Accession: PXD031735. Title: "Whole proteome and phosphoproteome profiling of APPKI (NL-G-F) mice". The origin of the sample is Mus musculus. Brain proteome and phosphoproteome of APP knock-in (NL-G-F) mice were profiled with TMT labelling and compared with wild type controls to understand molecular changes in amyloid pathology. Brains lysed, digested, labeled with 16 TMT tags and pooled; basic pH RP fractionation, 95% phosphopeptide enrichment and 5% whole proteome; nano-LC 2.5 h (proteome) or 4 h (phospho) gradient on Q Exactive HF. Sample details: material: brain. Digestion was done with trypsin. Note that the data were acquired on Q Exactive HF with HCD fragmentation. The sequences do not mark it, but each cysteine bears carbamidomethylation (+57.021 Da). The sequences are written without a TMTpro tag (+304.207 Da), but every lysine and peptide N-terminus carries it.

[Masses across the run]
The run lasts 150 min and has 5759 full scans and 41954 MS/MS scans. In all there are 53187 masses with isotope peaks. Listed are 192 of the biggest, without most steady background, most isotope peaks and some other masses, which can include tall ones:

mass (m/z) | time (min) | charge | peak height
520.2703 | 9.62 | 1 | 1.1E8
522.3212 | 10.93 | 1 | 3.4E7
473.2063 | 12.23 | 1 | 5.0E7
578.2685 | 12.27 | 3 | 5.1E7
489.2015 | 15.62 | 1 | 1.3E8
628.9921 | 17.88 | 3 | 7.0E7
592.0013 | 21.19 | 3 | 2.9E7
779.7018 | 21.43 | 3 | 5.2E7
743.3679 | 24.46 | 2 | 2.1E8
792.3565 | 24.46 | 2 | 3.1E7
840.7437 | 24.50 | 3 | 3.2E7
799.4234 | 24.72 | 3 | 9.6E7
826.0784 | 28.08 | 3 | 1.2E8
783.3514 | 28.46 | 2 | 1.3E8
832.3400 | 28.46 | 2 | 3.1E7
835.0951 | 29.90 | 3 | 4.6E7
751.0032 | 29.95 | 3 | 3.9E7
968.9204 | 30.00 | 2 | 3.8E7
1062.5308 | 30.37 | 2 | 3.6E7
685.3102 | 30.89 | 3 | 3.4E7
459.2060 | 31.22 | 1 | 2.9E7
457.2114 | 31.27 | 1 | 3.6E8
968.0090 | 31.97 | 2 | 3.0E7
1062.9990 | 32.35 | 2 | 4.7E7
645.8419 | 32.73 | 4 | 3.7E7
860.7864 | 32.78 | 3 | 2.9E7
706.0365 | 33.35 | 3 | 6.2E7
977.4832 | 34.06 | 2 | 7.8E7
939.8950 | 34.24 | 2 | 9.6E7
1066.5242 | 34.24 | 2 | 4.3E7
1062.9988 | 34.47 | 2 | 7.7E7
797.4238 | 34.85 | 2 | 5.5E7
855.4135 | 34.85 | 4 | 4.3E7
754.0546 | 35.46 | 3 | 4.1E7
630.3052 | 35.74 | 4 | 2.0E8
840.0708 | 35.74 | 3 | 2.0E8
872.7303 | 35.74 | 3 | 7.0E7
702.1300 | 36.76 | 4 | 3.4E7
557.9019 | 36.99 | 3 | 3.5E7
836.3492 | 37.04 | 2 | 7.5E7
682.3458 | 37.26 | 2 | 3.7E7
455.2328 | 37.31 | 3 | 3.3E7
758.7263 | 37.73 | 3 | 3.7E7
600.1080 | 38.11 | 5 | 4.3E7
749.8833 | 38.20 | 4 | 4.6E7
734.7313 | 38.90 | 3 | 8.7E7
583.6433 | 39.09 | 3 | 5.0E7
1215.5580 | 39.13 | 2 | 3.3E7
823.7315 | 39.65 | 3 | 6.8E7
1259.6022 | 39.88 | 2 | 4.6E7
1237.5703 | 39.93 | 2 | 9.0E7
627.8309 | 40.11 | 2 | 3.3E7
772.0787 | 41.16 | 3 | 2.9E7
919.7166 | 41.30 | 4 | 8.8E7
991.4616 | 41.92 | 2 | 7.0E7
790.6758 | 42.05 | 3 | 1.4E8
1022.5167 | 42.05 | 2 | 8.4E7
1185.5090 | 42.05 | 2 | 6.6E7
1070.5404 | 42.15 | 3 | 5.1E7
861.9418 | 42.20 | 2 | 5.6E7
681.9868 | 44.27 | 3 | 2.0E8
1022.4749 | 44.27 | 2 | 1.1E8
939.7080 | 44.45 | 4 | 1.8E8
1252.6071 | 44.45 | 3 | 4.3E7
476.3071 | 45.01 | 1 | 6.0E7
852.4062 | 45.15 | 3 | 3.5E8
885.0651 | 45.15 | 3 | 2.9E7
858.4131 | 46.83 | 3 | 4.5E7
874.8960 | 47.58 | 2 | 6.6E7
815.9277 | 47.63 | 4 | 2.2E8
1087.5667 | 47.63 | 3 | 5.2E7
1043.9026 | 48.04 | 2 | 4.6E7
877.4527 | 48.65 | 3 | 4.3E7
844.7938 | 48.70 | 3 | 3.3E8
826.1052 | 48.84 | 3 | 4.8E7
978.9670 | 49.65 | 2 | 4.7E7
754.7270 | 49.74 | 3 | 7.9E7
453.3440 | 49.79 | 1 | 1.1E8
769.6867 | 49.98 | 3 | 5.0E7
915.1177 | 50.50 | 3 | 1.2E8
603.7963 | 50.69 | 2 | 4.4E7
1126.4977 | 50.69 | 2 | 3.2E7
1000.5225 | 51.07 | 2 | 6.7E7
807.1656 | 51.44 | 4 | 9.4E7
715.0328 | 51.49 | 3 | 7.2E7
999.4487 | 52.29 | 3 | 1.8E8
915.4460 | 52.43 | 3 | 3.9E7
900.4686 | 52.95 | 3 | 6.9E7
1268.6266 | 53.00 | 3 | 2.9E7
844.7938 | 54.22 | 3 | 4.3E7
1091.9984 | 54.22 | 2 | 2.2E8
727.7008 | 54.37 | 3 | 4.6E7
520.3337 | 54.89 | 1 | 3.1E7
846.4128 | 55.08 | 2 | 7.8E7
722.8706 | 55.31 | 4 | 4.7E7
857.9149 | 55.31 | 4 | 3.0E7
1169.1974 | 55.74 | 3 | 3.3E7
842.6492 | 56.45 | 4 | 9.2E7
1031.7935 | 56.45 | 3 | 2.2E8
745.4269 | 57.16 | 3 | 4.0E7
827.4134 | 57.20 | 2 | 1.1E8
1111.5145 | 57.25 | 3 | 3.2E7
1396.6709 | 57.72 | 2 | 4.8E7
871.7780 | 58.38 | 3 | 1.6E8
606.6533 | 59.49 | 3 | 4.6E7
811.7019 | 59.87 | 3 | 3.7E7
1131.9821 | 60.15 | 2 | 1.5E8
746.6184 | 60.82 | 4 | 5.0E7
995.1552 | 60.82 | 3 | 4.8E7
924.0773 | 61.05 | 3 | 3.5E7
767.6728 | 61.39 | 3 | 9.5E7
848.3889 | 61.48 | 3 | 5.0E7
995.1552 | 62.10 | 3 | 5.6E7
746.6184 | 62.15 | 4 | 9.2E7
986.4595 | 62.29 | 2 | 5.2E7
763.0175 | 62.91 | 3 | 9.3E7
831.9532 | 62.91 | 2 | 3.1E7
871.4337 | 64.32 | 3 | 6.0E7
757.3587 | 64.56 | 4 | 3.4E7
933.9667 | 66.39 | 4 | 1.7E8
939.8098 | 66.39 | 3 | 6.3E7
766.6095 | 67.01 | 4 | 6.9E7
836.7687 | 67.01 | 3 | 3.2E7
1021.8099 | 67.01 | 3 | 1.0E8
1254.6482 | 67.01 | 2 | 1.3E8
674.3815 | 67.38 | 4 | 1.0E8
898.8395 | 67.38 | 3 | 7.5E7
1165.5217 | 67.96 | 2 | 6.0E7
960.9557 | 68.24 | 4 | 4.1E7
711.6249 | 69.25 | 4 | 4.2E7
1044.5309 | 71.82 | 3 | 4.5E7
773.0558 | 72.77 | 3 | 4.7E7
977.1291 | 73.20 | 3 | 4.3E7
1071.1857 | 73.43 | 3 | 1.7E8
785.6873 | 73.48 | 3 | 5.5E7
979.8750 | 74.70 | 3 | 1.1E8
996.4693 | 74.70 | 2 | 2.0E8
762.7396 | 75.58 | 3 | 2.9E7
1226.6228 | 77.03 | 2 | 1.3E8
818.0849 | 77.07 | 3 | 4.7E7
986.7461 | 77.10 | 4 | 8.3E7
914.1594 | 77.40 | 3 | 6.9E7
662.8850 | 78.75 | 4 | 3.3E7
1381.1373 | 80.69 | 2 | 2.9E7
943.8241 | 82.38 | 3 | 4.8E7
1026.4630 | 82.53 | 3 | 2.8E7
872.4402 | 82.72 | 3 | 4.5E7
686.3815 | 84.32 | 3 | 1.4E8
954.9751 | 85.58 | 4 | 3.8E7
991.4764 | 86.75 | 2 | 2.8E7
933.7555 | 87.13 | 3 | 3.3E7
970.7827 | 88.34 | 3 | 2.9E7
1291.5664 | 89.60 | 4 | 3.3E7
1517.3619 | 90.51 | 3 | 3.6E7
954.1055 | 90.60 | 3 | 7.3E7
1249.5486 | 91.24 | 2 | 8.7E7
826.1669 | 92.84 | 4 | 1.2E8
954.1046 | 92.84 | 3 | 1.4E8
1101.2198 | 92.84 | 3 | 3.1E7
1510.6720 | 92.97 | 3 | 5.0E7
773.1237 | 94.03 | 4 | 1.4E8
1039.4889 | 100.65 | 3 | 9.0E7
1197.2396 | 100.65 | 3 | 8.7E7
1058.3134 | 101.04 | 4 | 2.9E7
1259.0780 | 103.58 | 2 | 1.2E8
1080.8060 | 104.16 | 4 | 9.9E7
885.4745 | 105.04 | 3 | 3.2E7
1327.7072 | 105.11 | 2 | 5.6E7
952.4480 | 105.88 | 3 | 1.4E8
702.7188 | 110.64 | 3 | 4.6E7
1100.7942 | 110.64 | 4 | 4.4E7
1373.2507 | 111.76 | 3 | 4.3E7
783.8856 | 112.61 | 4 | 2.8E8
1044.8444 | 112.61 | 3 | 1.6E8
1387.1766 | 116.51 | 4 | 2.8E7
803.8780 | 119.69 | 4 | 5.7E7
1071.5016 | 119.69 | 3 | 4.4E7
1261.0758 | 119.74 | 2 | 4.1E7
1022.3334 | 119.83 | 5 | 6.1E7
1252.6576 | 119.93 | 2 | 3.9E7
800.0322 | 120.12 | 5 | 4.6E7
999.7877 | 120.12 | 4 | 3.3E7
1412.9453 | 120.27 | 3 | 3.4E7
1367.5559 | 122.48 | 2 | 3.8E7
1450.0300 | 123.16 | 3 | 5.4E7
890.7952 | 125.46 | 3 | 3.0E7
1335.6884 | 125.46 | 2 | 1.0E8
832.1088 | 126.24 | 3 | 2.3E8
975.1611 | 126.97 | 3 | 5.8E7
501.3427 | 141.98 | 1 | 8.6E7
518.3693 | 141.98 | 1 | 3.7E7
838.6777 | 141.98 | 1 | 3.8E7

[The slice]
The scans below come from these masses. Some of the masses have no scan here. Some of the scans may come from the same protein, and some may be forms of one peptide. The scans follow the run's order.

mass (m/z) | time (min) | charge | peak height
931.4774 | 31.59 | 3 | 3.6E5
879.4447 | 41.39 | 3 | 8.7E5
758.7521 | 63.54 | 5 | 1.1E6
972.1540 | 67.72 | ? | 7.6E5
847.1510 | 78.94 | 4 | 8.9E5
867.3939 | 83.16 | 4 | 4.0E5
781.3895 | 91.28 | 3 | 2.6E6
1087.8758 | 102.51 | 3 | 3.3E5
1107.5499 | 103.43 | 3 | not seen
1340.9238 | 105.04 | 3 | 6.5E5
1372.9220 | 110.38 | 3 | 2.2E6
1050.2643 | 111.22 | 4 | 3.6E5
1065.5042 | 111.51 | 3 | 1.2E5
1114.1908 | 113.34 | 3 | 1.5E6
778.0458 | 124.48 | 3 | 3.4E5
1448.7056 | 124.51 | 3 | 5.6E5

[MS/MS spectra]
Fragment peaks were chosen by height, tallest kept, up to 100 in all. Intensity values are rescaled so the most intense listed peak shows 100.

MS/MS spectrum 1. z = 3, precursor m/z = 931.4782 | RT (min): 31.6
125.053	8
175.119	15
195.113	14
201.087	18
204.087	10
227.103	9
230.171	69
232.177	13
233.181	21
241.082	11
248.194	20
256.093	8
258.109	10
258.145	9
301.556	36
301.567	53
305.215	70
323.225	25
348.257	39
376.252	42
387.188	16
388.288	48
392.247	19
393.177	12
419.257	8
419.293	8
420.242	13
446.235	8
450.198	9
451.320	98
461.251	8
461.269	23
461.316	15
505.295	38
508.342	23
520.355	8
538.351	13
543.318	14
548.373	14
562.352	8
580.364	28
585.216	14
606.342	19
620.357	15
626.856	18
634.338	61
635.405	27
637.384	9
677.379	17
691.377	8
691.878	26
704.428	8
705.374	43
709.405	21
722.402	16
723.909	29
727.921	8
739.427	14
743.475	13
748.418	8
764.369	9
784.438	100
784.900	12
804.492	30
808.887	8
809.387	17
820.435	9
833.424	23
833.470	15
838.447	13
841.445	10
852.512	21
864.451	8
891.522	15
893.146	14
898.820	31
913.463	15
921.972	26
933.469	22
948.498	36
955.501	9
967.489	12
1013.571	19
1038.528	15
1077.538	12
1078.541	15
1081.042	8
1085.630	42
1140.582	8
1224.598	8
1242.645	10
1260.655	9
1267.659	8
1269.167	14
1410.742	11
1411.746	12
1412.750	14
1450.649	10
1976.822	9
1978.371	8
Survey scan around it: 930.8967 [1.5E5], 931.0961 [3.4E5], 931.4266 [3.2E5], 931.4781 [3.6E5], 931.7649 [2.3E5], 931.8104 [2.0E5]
Plausible peptides:
  RS[+79.9663]PASIDRQNTQSDISGSGK - 0.75
  RSPAS[+79.9663]IDRQNTQSDISGSGK - 0.20
Protein: Signal-induced proliferation-associated 1-like protein 1 (Sipa1l1, Q8C0T5)
Annotation for the first candidate:
  305.22 tag ion
  451.32 y1
  461.32 b1
  508.34 y2
  722.40 y5-17
  739.43 y5
  841.45 y13^2
  852.51 y6
  898.82 parent-98^3
  921.97 b14-98^2
  955.50 y15^2
  1013.57 b7-98
  1267.66 b8

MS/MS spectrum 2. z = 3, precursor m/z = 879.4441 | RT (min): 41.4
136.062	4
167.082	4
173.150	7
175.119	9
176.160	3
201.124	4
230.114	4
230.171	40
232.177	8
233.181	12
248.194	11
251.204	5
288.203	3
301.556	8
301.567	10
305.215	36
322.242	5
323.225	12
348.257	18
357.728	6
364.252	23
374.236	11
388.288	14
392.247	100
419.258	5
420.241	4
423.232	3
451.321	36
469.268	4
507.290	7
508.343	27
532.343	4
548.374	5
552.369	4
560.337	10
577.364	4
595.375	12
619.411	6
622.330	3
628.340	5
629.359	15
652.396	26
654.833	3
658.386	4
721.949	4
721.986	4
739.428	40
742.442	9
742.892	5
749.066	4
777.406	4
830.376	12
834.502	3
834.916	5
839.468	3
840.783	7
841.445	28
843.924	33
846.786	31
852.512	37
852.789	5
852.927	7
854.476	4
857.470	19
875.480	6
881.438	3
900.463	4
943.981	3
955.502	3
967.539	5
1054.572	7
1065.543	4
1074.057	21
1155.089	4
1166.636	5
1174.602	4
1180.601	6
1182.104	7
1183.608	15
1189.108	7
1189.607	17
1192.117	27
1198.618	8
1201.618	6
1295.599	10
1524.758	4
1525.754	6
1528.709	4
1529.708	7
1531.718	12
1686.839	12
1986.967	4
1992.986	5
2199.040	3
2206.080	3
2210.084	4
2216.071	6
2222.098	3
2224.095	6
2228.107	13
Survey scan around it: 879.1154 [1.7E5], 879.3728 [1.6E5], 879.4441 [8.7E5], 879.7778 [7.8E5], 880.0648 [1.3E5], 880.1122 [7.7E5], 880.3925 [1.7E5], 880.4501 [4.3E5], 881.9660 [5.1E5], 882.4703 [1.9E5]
Plausible peptides:
  SPAS[+79.9663]IDRQNTQSDISGSGK - 0.99
Protein: Signal-induced proliferation-associated 1-like protein 1 (Sipa1l1, Q8C0T5)
Annotation:
  201.12 internal-IS
  230.11 internal-TQ
  305.22 tag ion
  364.25 a1
  392.25 b1
  451.32 y1
  507.29 b7-98^2
  508.34 y2
  532.34 a3
  560.34 b3
  577.36 y3-18
  595.38 y3
  628.34 b9-98^2
  629.36 b4-98
  652.40 y4
  739.43 y5
  742.44 b5-98
  742.89 b11-98^2
  834.50 y6-18
  841.45 y13^2
  843.92 b13-98^2
  846.79 parent-98^3
  852.51 y6
  857.47 b6-98
  900.46 b14-98^2
  943.98 b15-98^2
  955.50 y15^2
  967.54 y7
  1054.57 y8
  1074.06 y18-98^2
  1686.84 b13-98

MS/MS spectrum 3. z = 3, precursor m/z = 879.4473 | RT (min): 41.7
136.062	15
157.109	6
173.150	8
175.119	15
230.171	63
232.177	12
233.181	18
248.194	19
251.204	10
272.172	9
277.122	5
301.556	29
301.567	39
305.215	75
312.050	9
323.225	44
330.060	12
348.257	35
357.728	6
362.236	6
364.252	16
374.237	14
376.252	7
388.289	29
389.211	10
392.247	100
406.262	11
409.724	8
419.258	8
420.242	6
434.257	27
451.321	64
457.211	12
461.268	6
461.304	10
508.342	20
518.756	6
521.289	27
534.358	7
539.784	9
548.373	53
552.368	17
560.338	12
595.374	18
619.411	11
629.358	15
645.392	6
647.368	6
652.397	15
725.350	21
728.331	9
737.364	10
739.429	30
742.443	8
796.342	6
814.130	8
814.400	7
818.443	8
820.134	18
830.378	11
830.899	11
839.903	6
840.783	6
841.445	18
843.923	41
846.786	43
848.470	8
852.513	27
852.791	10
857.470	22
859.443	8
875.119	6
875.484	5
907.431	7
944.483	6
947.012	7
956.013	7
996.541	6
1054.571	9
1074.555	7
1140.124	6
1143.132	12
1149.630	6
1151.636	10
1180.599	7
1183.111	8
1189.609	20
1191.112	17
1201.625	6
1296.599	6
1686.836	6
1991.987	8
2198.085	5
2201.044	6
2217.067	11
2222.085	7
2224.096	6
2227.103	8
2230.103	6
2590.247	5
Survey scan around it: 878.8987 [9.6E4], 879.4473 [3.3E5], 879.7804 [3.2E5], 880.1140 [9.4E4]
The same precursor as scan 2 and at about the same time. A modification may sit on another residue here, which would move the fragments between the two sites. Shared peaks include scan 2's b3, y1, y2, y3, y4, y5, y6 and y8.
Plausible peptides:
  SPASIDRQNT[+79.9663]QSDISGSGK - 0.55
  SPAS[+79.9663]IDRQNTQSDISGSGK - 0.35
  SPASIDRQNTQS[+79.9663]DISGSGK - 0.05
Protein: Signal-induced proliferation-associated 1-like protein 1 (Sipa1l1, Q8C0T5)
Annotation for the first candidate:
  305.22 tag ion
  364.25 a1
  392.25 b1
  451.32 y1
  461.30 a2
  508.34 y2
  560.34 b3
  595.37 y3
  629.36 b4-18
  647.37 b4
  652.40 y4
  739.43 y5
  742.44 b5-18
  843.92 b13-98^2
  846.79 parent-98^3
  852.51 y6
  857.47 b6-18
  875.48 b6
  1054.57 y8
  1686.84 b13-98

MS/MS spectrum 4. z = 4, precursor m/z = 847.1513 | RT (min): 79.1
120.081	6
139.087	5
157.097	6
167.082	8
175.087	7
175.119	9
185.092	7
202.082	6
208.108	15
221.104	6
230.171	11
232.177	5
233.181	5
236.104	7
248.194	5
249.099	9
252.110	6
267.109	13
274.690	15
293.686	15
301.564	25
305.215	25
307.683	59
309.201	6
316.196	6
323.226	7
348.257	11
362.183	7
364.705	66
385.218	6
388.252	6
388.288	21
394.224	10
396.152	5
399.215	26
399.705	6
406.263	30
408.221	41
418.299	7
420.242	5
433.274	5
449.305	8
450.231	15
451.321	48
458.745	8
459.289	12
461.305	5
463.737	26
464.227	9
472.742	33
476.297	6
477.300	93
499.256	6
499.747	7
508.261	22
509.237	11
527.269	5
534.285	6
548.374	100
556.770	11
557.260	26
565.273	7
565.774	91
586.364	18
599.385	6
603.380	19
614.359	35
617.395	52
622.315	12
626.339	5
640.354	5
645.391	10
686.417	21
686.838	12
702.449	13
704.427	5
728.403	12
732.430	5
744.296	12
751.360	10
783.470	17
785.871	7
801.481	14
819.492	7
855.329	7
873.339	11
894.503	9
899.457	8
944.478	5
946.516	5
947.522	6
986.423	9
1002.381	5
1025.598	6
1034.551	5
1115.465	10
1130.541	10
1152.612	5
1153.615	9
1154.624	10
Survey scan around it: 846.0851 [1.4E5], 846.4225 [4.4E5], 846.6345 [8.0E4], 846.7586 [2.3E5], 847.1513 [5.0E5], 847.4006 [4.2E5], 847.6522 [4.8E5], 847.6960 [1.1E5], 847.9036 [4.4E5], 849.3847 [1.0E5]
Plausible peptides:
  TAHNSEADLEESFNEHELEPSS[+79.9663]PK - 0.99
Protein: PHD finger protein 6 (Phf6, Q9D4J7)
Annotation:
  120.08 immonium F
  157.10 internal-PS-28
  167.08 internal-PS-18
  185.09 internal-PS
  202.08 internal-NS
  249.10 internal-EH-18
  252.11 internal-HN
  267.11 internal-EH
  274.69 y2^2
  305.22 tag ion
  307.68 b3^2
  309.20 y3-98^2
  364.71 b4^2
  396.15 internal-EHE
  399.22 b5-18^2
  399.71 b5-17^2
  406.26 b1
  408.22 b5^2
  449.31 a2
  450.23 y5^2
  451.32 y1
  459.29 b2-18
  463.74 b6-18^2
  464.23 b6-17^2
  472.74 b6^2
  477.30 b2
  499.26 b7-18^2
  499.75 b7-17^2
  508.26 b7^2
  509.24 internal-EHEL
  548.37 y2
  556.77 b8-18^2
  557.26 b8-17^2
  565.77 b8^2
  586.36 a3
  614.36 b3
  617.40 y3-98
  622.32 b9^2
  686.84 b10^2
  704.43 y4-98
  728.40 b4
  751.36 b11^2
  785.87 b12-18^2
  801.48 y5-98
  899.46 y5
  944.48 b6
  1130.54 b8

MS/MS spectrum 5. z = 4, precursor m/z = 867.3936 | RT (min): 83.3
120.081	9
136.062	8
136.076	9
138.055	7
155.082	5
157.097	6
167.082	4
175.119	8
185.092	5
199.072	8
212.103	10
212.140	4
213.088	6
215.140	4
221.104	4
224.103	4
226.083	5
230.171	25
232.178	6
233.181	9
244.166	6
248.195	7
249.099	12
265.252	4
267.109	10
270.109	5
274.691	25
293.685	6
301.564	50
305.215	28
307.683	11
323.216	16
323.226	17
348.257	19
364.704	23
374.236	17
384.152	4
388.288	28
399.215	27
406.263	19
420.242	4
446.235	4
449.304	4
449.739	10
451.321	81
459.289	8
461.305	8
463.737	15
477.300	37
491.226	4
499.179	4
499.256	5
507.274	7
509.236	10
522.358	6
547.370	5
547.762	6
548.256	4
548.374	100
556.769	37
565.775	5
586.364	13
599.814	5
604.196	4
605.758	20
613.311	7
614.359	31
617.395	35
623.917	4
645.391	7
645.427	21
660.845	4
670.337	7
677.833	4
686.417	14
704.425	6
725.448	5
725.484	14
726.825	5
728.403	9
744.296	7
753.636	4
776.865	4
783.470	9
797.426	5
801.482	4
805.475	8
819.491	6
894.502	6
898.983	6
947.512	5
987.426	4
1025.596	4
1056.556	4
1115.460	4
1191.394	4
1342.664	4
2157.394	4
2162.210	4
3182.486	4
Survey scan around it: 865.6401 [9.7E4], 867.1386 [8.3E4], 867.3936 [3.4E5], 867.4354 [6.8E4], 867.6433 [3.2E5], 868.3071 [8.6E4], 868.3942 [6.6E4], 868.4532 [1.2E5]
Plausible peptides:
  TAHNS[+79.9663]EADLEES[+79.9663]FNEHELEPSSPK at M+1 - 0.50
  TAHNS[+79.9663]EADLEESFNEHELEPSS[+79.9663]PK at M+1 - 0.45
Protein: PHD finger protein 6 (Phf6, Q9D4J7)
Annotation for the first candidate:
  120.08 immonium F
  157.10 internal-PS-28
  167.08 internal-PS-18
  185.09 internal-PS
  249.10 internal-EH-18
  267.11 internal-EH
  274.69 y2^2
  305.22 tag ion
  307.68 b3^2
  364.70 b4^2
  399.22 b5-98^2
  406.26 b1
  449.30 a2
  451.32 y1
  459.29 b2-18
  463.74 b6-98^2
  477.30 b2
  499.26 b7-98^2
  509.24 internal-EHEL
  548.37 y2
  556.77 b8-98^2
  586.36 a3
  605.76 b8^2
  613.31 b9-98^2
  614.36 b3
  617.40 y3-18
  677.83 b10-98^2
  704.43 y4-18
  726.83 b10^2
  728.40 b4
  797.43 b5-98
  801.48 y5-18
  819.49 y5

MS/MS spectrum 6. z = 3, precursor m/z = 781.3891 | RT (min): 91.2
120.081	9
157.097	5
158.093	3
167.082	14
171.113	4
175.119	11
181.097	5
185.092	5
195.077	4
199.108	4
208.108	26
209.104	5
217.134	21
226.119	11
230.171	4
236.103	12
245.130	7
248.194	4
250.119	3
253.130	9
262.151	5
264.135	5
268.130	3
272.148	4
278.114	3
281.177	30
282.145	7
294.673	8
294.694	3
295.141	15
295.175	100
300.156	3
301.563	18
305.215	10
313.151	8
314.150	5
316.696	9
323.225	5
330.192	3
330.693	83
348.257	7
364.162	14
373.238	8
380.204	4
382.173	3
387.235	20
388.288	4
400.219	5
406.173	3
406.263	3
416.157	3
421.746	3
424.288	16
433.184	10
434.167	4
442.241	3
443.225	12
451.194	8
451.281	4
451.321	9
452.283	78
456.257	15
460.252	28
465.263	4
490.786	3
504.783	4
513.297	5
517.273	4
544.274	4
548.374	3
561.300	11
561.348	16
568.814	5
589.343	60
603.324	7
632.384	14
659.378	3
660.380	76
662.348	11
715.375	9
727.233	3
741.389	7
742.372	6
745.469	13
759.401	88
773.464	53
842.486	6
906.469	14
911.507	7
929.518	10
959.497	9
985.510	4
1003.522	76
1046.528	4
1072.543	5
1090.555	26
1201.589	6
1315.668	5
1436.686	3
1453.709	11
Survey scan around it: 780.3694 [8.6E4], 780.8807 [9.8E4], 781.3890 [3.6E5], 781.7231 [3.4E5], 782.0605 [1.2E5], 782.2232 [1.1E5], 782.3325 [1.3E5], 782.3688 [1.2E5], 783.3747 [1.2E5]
Plausible peptides:
  FHALS[+79.9663]SPQSPFPTTPTSR - 0.60
  FHALSS[+79.9663]PQSPFPTTPTSR - 0.35
Protein: Signal-induced proliferation-associated 1-like protein 1 (Sipa1l1, Q8C0T5)
Annotation for the first candidate:
  120.08 immonium F
  157.10 internal-SP-28
  158.09 y1-17
  167.08 internal-SP-18
  171.11 internal-PT-28
  175.12 y1
  181.10 internal-PT-18
  185.09 internal-SP
  199.11 internal-PT
  209.10 internal-HA
  217.13 internal-PF-28
  226.12 internal-PQ
  245.13 internal-PF
  262.15 y2
  272.15 y5-18^2
  282.15 internal-PTT-18
  295.14 internal-SPQ-18
  295.18 b2^2
  300.16 internal-PTT
  305.22 tag ion
  313.15 internal-SPQ
  330.69 b3^2
  380.20 y7^2
  387.24 b4^2
  421.75 b5-98^2
  424.29 a1
  442.24 y4-18
  443.23 y4-17
  452.28 b1
  460.25 y4
  465.26 b6-98^2
  544.27 y5-17
  561.30 y5
  561.35 a2
  589.34 b2
  632.38 a3
  660.38 b3
  662.35 y6
  741.39 y7-18
  742.37 y7-17
  745.47 a4
  759.40 y7
  773.46 b4
  842.49 b5-98
  906.47 y8
  929.52 b6-98
  985.51 y9-18
  1003.52 y9
  1072.54 y10-18
  1090.56 y10
  1201.59 y11-17
  1315.67 y12
  1436.69 b10

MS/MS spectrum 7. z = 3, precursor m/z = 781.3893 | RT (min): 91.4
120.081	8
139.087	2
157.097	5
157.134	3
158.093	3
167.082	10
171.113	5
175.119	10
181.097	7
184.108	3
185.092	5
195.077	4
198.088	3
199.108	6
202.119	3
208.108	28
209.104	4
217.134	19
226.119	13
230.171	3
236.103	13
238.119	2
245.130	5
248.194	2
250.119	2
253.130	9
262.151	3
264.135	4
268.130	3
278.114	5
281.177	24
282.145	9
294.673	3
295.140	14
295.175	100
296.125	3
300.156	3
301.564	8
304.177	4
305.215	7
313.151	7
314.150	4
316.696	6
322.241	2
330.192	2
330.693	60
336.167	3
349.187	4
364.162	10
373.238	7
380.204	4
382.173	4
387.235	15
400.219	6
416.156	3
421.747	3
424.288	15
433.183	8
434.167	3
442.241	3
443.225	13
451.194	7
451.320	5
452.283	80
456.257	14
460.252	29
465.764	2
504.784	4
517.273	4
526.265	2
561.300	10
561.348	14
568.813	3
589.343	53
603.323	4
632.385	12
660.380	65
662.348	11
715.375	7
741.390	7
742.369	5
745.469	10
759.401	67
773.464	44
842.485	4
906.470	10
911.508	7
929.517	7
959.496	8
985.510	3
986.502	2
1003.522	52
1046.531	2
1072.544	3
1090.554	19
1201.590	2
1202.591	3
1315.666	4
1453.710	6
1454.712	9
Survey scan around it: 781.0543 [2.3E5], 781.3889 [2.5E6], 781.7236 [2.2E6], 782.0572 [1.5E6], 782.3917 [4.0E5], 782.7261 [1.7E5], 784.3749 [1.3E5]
Plausible peptides:
  FHALS[+79.9663]SPQSPFPTTPTSR - 0.65
  FHALSS[+79.9663]PQSPFPTTPTSR - 0.35
Protein: Signal-induced proliferation-associated 1-like protein 1 (Sipa1l1, Q8C0T5)
Annotation for the first candidate:
  120.08 immonium F
  157.10 internal-SP-28
  158.09 y1-17
  167.08 internal-SP-18
  171.11 internal-PT-28
  175.12 y1
  181.10 internal-PT-18
  185.09 internal-SP
  199.11 internal-PT
  209.10 internal-HA
  217.13 internal-PF-28
  226.12 internal-PQ
  245.13 internal-PF
  262.15 y2
  282.15 internal-PTT-18
  295.14 internal-SPQ-18
  295.18 b2^2
  300.16 internal-PTT
  305.22 tag ion
  313.15 internal-SPQ
  330.69 b3^2
  380.20 y7^2
  387.24 b4^2
  421.75 b5-98^2
  424.29 a1
  442.24 y4-18
  443.23 y4-17
  452.28 b1
  460.25 y4
  561.30 y5
  561.35 a2
  589.34 b2
  632.39 a3
  660.38 b3
  662.35 y6
  741.39 y7-18
  742.37 y7-17
  745.47 a4
  759.40 y7
  773.46 b4
  842.49 b5-98
  906.47 y8
  929.52 b6-98
  985.51 y9-18
  986.50 y9-17
  1003.52 y9
  1072.54 y10-18
  1090.55 y10
  1201.59 y11-17
  1202.59 y11-17 M+1
  1315.67 y12

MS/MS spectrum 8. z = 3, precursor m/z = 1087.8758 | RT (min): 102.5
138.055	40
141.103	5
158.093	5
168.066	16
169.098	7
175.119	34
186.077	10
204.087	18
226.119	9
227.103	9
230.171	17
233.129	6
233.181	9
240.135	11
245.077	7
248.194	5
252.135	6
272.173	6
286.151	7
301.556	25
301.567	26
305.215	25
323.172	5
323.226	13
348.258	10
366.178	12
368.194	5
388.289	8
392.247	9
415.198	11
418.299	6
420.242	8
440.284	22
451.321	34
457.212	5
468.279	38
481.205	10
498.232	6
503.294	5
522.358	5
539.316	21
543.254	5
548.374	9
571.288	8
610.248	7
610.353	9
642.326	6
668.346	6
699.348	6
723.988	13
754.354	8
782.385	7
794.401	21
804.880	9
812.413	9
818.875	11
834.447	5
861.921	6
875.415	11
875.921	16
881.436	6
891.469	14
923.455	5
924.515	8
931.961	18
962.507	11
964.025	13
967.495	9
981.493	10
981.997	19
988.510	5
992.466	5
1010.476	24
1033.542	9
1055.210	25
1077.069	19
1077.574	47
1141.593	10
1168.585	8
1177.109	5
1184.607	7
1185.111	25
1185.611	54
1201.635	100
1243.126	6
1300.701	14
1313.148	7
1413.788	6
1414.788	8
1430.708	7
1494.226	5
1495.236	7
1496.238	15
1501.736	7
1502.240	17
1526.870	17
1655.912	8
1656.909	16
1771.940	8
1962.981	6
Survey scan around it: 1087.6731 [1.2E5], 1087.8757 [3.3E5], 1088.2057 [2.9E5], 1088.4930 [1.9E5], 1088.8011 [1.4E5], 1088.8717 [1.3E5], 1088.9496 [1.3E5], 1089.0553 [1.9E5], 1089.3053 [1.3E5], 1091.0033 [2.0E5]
Plausible peptides:
  YAASDS[+79.9663]EPERDELLVPAAAGPYATVQR at M+1 - 0.60
  YAAS[+79.9663]DSEPERDELLVPAAAGPYATVQR at M+1 - 0.30
Protein: Caskin-1 (Caskin1, Q6P9K8)
Annotation for the first candidate:
  158.09 y1-17
  175.12 y1
  226.12 internal-AGP
  240.14 internal-PAA
  286.15 y2-17
  305.22 tag ion
  368.19 internal-PAAAG
  440.28 a1
  468.28 b1
  498.23 internal-PERD
  503.29 y4
  539.32 b2
  610.35 b3
  754.35 b11-98^2
  794.40 b5-18
  812.41 b5
  818.88 b12-98^2
  834.45 y7
  875.42 b13-98^2
  875.92 b13-98^2 M+1
  881.44 b6-98
  891.47 y8
  931.96 b14-98^2
  962.51 y9
  964.03 y18^2
  981.49 b15-98^2
  982.00 b15-98^2 M+1
  1010.48 b7-98
  1033.54 y10
  1077.07 y20^2
  1077.57 y20^2 M+1
  1141.59 y21^2
  1184.61 y12-17
  1185.61 y12-17 M+1
  1201.64 y12
  1300.70 y13
  1413.79 y14
  1414.79 y14 M+1
  1526.87 y15
  1655.91 y16
  1656.91 y16 M+1

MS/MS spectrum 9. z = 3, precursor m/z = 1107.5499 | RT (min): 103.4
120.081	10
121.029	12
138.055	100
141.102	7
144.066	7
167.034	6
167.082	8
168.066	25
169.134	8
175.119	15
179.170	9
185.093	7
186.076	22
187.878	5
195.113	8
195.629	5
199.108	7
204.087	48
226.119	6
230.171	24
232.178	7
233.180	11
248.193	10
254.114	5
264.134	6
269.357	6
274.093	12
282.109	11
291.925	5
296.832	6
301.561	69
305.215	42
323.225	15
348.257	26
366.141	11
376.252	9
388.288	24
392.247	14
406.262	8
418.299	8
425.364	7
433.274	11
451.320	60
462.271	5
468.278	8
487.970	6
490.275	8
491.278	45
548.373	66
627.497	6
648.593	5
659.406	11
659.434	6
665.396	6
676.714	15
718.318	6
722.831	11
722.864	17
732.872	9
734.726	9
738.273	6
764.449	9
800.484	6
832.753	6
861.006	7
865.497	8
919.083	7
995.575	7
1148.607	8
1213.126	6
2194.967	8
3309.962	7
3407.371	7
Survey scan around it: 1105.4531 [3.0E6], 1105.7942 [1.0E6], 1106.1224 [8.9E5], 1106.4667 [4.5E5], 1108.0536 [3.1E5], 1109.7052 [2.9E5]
Plausible peptides: none found

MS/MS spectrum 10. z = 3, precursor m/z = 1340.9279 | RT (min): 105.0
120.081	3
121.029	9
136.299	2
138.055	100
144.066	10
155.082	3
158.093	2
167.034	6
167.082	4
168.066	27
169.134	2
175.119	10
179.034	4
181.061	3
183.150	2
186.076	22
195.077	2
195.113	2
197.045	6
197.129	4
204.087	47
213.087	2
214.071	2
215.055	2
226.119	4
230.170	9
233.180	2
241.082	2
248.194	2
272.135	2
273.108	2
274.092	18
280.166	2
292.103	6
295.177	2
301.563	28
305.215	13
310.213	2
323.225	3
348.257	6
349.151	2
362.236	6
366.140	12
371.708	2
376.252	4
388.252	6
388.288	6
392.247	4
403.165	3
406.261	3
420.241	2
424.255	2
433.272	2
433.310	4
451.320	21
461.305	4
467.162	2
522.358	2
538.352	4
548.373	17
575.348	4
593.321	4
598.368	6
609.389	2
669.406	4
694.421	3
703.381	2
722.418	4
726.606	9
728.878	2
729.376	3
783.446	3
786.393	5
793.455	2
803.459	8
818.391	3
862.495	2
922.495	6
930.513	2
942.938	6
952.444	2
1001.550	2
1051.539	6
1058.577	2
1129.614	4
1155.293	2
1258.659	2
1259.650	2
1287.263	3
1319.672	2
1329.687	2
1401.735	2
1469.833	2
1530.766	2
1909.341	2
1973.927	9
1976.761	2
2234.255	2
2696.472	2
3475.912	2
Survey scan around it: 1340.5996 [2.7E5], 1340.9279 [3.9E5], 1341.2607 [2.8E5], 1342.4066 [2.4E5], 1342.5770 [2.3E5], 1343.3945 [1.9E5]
Plausible peptides:
  GVNFAEEPMRS[+79.9663]DSENGEEEEAAEAGAFNAPVINR - 0.45
  GVNFAEEPMRSDS[+79.9663]ENGEEEEAAEAGAFNAPVINR - 0.45
Protein: cAMP-dependent protein kinase type II-beta regulatory subunit (Prkar2b, P31324)
Annotation for the first candidate:
  120.08 immonium F
  158.09 y1-17
  175.12 y1
  272.14 y2-17
  305.22 tag ion
  362.24 b1
  433.31 a2
  461.31 b2
  575.35 b3
  598.37 y5
  669.41 y6
  694.42 a4
  722.42 b4
  783.45 y7
  793.46 b5
  922.50 b6
  930.51 y8
  1001.55 y9
  1051.54 b7
  1058.58 y10
  1129.61 y11
  1258.66 y12
  1329.69 y13
  1973.93 y19

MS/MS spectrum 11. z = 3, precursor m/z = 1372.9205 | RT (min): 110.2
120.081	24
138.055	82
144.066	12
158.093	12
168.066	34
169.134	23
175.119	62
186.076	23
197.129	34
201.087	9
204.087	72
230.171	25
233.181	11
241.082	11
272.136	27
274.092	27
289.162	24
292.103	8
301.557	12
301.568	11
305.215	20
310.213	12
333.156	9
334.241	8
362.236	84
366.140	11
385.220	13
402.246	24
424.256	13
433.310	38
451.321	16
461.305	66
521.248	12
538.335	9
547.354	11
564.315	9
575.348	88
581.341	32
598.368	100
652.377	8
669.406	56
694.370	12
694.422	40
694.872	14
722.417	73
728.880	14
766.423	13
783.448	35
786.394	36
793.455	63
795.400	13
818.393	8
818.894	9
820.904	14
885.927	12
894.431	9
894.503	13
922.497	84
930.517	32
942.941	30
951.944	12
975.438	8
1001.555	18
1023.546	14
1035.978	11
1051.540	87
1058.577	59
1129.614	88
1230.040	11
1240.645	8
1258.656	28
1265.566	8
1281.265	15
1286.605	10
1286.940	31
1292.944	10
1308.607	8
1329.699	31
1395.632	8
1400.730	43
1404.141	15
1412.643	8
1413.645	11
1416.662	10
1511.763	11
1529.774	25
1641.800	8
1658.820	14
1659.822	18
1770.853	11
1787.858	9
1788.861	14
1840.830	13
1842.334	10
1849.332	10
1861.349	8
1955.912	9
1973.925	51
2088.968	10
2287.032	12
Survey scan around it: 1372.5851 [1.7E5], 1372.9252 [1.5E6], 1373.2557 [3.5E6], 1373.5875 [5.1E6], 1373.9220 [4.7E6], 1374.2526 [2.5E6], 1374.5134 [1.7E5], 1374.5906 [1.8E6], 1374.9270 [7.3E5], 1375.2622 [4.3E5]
Plausible peptides:
  GVNFAEEPM[+15.9949]RS[+79.9663]DS[+79.9663]ENGEEEEAAEAGAFNAPVINR - 0.99
Protein: cAMP-dependent protein kinase type II-beta regulatory subunit (Prkar2b, P31324)
Annotation:
  120.08 immonium F
  158.09 y1-17
  169.13 internal-PV-28
  175.12 y1
  197.13 internal-PV
  201.09 internal-AE
  272.14 y2-17
  289.16 y2
  305.22 tag ion
  310.21 internal-PVI
  333.16 internal-NFA
  334.24 a1
  362.24 b1
  385.22 y3-17
  402.25 y3
  424.26 internal-PVIN
  433.31 a2
  461.31 b2
  547.35 a3
  575.35 b3
  581.34 y5-17
  598.37 y5
  652.38 y6-17
  669.41 y6
  694.42 a4
  722.42 b4
  766.42 y7-17
  783.45 y7
  793.46 b5
  818.39 b12-98^2
  818.89 b12-98^2 M+1
  820.90 y16-18^2
  885.93 y17-17^2
  894.43 y17^2
  894.50 a6
  922.50 b6
  930.52 y8
  1001.56 y9
  1023.55 a7
  1035.98 y20-17^2
  1051.54 b7
  1058.58 y10
  1129.61 y11
  1240.65 y12-18
  1258.66 y12
  1329.70 y13
  1400.73 y14
  1511.76 y15-18
  1529.77 y15
  1641.80 y16-17
  1658.82 y16
  1659.82 y16 M+1
  1787.86 y17
  1788.86 y17 M+1
  1955.91 y19-18
  1973.93 y19

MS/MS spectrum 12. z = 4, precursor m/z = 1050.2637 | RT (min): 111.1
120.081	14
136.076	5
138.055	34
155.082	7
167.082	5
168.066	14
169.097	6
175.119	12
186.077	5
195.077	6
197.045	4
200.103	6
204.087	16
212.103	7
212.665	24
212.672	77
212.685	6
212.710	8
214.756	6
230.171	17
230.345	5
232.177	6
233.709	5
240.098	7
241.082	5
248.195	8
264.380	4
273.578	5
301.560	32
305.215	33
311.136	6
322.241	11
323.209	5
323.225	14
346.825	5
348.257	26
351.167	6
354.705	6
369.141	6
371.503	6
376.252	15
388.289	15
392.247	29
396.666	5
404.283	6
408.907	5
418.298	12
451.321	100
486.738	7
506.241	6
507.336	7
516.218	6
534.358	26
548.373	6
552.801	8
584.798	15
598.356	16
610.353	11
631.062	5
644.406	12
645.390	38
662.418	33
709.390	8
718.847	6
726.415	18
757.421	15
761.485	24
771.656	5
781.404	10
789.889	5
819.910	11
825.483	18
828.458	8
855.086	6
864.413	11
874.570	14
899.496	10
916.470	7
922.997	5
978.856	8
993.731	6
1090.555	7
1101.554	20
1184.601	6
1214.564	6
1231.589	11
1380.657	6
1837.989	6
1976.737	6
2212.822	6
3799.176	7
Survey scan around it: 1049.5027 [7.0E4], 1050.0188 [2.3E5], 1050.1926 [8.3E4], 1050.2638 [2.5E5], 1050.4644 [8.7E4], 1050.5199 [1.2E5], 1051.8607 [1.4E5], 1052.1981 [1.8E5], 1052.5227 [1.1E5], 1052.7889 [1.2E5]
Plausible peptides:
  ASFFAASDENHRPLSAASNS[+79.9663]DQLEEQALVQM[+15.9949]K at M+2 - 0.20
  ASFFAASDENHRPLSAAS[+79.9663]NSDQLEEQALVQM[+15.9949]K at M+2 - 0.20
  ASFFAASDENHRPLS[+79.9663]AASNSDQLEEQALVQM[+15.9949]K at M+2 - 0.15
  ASFFAAS[+79.9663]DENHRPLSAASNSDQLEEQALVQM[+15.9949]K at M+2 - 0.10
  something unlisted - 0.35
Protein: Signal-induced proliferation-associated 1-like protein 1 (Sipa1l1, Q8C0T5), if the peptide is right
Annotation for the first candidate:
  120.08 immonium F
  305.22 tag ion
  348.26 a1
  376.25 b1
  451.32 y1
  534.36 y2-64
  598.36 y2
  610.35 b3
  662.42 y3-64
  709.39 y3-17
  726.42 y3
  757.42 b4
  761.49 y4-64
  825.48 y4
  828.46 b5
  874.57 y5-64
  899.50 b6
  1101.55 b8
  1231.59 y19^2

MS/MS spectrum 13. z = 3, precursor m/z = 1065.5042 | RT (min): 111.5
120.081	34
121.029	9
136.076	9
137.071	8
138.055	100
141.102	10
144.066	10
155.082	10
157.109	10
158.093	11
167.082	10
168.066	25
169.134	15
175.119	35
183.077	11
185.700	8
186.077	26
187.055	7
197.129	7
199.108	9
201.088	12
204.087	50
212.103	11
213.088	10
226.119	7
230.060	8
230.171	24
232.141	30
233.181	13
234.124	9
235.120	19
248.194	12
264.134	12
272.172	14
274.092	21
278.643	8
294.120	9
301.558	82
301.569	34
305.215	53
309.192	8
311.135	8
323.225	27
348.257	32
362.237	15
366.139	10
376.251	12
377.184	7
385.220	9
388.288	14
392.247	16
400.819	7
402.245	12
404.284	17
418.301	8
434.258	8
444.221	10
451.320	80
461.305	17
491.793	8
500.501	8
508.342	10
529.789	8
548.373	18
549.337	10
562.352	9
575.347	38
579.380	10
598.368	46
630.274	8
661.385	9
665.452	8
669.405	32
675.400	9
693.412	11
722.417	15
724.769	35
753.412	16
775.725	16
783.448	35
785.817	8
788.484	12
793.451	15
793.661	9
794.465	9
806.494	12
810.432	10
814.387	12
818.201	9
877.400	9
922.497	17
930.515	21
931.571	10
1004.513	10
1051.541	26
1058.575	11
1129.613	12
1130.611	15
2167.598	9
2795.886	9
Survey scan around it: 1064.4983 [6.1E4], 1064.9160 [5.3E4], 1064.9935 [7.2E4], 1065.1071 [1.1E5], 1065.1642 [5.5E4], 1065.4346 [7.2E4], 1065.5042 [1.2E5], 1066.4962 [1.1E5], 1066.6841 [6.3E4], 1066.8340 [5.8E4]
Compared with scan 11, this peptide measures about 922.25 Da lighter. Recurring here: that scan's y1, y3, y5, y6, y7, y8, y10 and y11.
Plausible peptides:
  PMRSDSENGEEEEAAEAGAFNAPVINR - 0.90
Protein: cAMP-dependent protein kinase type II-beta regulatory subunit (Prkar2b, P31324)
Annotation:
  120.08 immonium F
  157.11 y1-18
  158.09 y1-17
  175.12 y1
  305.22 tag ion
  385.22 y3-17
  402.25 y3
  529.79 y10^2
  598.37 y5
  669.41 y6
  783.45 y7
  930.52 y8
  1058.58 y10
  1129.61 y11
  1130.61 y11 M+1

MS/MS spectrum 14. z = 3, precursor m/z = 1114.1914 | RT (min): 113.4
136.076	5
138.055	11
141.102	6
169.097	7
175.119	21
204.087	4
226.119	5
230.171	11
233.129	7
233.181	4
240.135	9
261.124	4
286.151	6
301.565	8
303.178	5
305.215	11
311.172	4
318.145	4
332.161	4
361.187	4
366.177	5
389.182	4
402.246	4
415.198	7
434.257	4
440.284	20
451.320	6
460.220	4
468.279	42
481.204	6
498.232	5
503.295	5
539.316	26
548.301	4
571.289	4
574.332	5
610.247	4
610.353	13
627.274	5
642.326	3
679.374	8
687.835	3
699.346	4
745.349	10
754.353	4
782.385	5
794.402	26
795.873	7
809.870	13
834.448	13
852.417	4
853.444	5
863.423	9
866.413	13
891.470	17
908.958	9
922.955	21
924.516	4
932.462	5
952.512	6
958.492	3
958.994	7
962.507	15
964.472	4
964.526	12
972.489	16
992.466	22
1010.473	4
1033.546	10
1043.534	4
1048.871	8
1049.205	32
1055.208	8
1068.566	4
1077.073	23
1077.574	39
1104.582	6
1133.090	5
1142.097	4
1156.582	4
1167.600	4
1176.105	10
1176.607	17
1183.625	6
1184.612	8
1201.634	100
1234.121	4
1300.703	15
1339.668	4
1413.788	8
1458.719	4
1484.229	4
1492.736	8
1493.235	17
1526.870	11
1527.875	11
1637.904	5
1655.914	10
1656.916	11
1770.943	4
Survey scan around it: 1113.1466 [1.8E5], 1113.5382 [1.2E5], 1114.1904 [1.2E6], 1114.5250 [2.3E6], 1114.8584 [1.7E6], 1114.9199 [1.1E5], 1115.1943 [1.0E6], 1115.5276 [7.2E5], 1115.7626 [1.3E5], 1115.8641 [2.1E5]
Plausible peptides:
  YAAS[+79.9663]DS[+79.9663]EPERDELLVPAAAGPYATVQR - 0.99
Protein: Caskin-1 (Caskin1, Q6P9K8)
Annotation:
  136.08 immonium Y
  141.10 internal-PA-28
  169.10 internal-PA
  175.12 y1
  226.12 internal-AGP
  233.13 internal-PY-28
  240.14 internal-PAA
  261.12 internal-PY
  286.15 y2-17
  303.18 y2
  305.22 tag ion
  311.17 internal-PAAA
  318.15 internal-GPY
  332.16 internal-PYA
  389.18 internal-AGPY
  402.25 y3
  440.28 a1
  468.28 b1
  498.23 internal-PERD
  503.30 y4
  539.32 b2
  574.33 y5
  610.35 b3
  627.27 internal-PERDE
  679.37 b4-98
  794.40 b5-98
  834.45 y7
  891.47 y8
  962.51 y9
  1033.55 y10
  1068.57 y20-17^2
  1077.07 y20^2
  1077.57 y20^2 M+1
  1104.58 y11
  1133.09 y21-17^2
  1176.11 y22-98^2
  1176.61 y22-98^2 M+1
  1183.63 y12-18
  1184.61 y12-17
  1201.63 y12
  1300.70 y13
  1413.79 y14
  1526.87 y15
  1527.88 y15 M+1
  1637.90 y16-18
  1655.91 y16
  1656.92 y16 M+1
  1770.94 y17

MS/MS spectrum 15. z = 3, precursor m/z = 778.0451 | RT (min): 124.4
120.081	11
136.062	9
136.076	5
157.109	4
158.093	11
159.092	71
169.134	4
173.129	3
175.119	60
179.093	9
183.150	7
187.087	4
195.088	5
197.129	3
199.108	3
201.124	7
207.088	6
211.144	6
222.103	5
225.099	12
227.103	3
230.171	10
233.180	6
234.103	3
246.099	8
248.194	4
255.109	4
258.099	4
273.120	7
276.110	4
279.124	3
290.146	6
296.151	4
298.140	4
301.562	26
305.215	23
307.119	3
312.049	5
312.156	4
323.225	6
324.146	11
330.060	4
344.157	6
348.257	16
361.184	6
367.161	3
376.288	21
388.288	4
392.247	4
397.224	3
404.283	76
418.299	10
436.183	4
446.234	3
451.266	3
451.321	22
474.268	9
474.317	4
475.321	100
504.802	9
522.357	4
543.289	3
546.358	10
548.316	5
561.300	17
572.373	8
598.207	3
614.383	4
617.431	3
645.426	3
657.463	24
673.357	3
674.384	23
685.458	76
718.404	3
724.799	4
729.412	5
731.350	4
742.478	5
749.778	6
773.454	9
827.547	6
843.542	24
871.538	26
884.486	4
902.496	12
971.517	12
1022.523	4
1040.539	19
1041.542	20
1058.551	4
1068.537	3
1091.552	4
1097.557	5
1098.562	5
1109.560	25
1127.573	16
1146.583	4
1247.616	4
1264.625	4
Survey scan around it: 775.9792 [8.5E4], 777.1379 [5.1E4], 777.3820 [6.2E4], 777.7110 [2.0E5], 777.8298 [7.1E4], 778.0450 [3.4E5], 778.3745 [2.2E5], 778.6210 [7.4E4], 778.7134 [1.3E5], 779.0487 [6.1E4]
Plausible peptides:
  VAPLWHS[+79.9663]SS[+79.9663]EVLSLADR at M+1 - 0.70
  VAPLWHSS[+79.9663]S[+79.9663]EVLSLADR at M+1 - 0.20
  VAPLWHS[+79.9663]S[+79.9663]SEVLSLADR at M+1 - 0.10
Protein: Signal-induced proliferation-associated 1-like protein 1 (Sipa1l1, Q8C0T5)
Annotation for the first candidate:
  157.11 y1-18
  158.09 y1-17
  159.09 immonium W
  173.13 internal-LS-28
  175.12 y1
  183.15 internal-PL-28
  201.12 internal-LS
  211.14 internal-PL
  273.12 y2-17
  290.15 y2
  296.15 internal-WH-28
  305.22 tag ion
  324.15 internal-WH
  344.16 y3-17
  361.18 y3
  376.29 a1
  397.22 internal-PLW
  404.28 b1
  474.27 y4
  475.32 b2
  504.80 b6^2
  543.29 y5-18
  561.30 y5
  572.37 b3
  657.46 a4
  674.38 y6
  685.46 b4
  773.45 y7
  843.54 a5
  871.54 b5
  884.49 y8-18
  902.50 y8
  971.52 y9-98
  1058.55 y10-98

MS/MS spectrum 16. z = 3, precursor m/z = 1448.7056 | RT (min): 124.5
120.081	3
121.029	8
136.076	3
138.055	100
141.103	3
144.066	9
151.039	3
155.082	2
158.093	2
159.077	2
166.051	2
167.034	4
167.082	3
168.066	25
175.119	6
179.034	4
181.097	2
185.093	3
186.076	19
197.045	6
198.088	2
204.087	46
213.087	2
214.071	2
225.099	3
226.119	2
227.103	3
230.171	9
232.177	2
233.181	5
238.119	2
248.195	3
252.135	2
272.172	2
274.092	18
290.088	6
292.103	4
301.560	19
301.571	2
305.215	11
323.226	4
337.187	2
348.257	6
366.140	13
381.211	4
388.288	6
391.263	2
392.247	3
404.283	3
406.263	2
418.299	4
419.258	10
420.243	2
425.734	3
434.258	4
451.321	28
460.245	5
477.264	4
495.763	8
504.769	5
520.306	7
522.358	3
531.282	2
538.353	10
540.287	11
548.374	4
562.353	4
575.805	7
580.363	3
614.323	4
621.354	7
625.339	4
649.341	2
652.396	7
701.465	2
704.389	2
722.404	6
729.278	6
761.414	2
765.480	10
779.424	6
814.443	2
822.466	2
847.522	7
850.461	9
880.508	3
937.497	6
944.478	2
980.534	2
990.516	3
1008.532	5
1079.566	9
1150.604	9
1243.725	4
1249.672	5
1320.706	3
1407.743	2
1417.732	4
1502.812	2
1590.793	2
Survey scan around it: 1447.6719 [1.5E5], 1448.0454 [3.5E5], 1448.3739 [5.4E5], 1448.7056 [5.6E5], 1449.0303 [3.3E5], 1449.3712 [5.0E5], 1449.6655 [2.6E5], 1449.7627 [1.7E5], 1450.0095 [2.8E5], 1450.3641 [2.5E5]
Plausible peptides:
  NTTTGASAAAVASLVSGPLSHSASFSS[+79.9663]PM[+15.9949]GSTEDLNSK at M+2 - 0.30
  NTTTGASAAAVASLVSGPLSHSASFSSPM[+15.9949]GS[+79.9663]TEDLNSK at M+2 - 0.15
  NTTTGASAAAVASLVSGPLSHSASFSSPM[+15.9949]GST[+79.9663]EDLNSK at M+2 - 0.10
  NTTTGASAAAVASLVSGPLSHSASFS[+79.9663]SPM[+15.9949]GSTEDLNSK at M+2 - 0.10
  something unlisted - 0.35
Protein: Signal-induced proliferation-associated 1-like protein 1 (Sipa1l1, Q8C0T5), if the peptide is right
Annotation for the first candidate:
  120.08 immonium F
  305.22 tag ion
  391.26 a1
  419.26 b1
  451.32 y1
  520.31 b2
  538.35 y2
  621.35 b3
  652.40 y3
  704.39 b4-18
  722.40 b4
  761.41 b5-18
  765.48 y4
  779.42 b5
  822.47 a6
  850.46 b6
  880.51 y5
  937.50 b7
  980.53 a8
  990.52 b8-18
  1008.53 b8
  1079.57 b9
  1150.60 b10
  1249.67 b11
  1320.71 b12
  1407.74 b13
  1502.81 b14-18

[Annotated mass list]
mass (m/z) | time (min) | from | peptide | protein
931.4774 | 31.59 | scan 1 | RS[+79.9663]PASIDRQNTQSDISGSGK (site uncertain) | Sipa1l1
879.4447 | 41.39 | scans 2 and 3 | SPAS[+79.9663]IDRQNTQSDISGSGK | Sipa1l1
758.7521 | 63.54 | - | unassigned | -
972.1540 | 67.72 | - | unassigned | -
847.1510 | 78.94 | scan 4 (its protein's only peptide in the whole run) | TAHNSEADLEESFNEHELEPSS[+79.9663]PK | Phf6 (rests on one peptide)
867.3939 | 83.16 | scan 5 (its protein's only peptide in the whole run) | TAHNS[+79.9663]EADLEES[+79.9663]FNEHELEPSSPK at M+1 (site uncertain) | Phf6 (rests on one peptide)
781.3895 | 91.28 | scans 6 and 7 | FHALS[+79.9663]SPQSPFPTTPTSR (site uncertain) | Sipa1l1
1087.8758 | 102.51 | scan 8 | YAASDS[+79.9663]EPERDELLVPAAAGPYATVQR at M+1 (site uncertain) | Caskin1
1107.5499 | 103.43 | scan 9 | unassigned | -
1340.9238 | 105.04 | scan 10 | GVNFAEEPMRS[+79.9663]DSENGEEEEAAEAGAFNAPVINR (site uncertain) | Prkar2b
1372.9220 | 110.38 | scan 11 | GVNFAEEPM[+15.9949]RS[+79.9663]DS[+79.9663]ENGEEEEAAEAGAFNAPVINR | Prkar2b
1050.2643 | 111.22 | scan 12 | ASFFAASDENHRPLSAASNS[+79.9663]DQLEEQALVQM[+15.9949]K at M+2 (only a guess) | Sipa1l1, if the peptide is right
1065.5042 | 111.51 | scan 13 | PMRSDSENGEEEEAAEAGAFNAPVINR | Prkar2b
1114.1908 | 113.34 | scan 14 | YAAS[+79.9663]DS[+79.9663]EPERDELLVPAAAGPYATVQR | Caskin1
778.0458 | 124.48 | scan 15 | VAPLWHS[+79.9663]SS[+79.9663]EVLSLADR at M+1 (site uncertain) | Sipa1l1
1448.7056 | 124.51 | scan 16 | NTTTGASAAAVASLVSGPLSHSASFSS[+79.9663]PM[+15.9949]GSTEDLNSK at M+2 (only a guess) | Sipa1l1, if the peptide is right

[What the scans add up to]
- Scans 1, 2, 3, 6, 7 and 15: 4 peptides of Signal-induced proliferation-associated 1-like protein 1 (Sipa1l1, Q8C0T5). These scans cover residues 1180-1199, 1338-1354 and 1539-1556 of its 1782 residues. Scans 12 and 16 may belong here too.
- Scans 10, 11 and 13: 2 peptides of cAMP-dependent protein kinase type II-beta regulatory subunit (Prkar2b, P31324). These scans cover residues 73-106 of its 416 residues.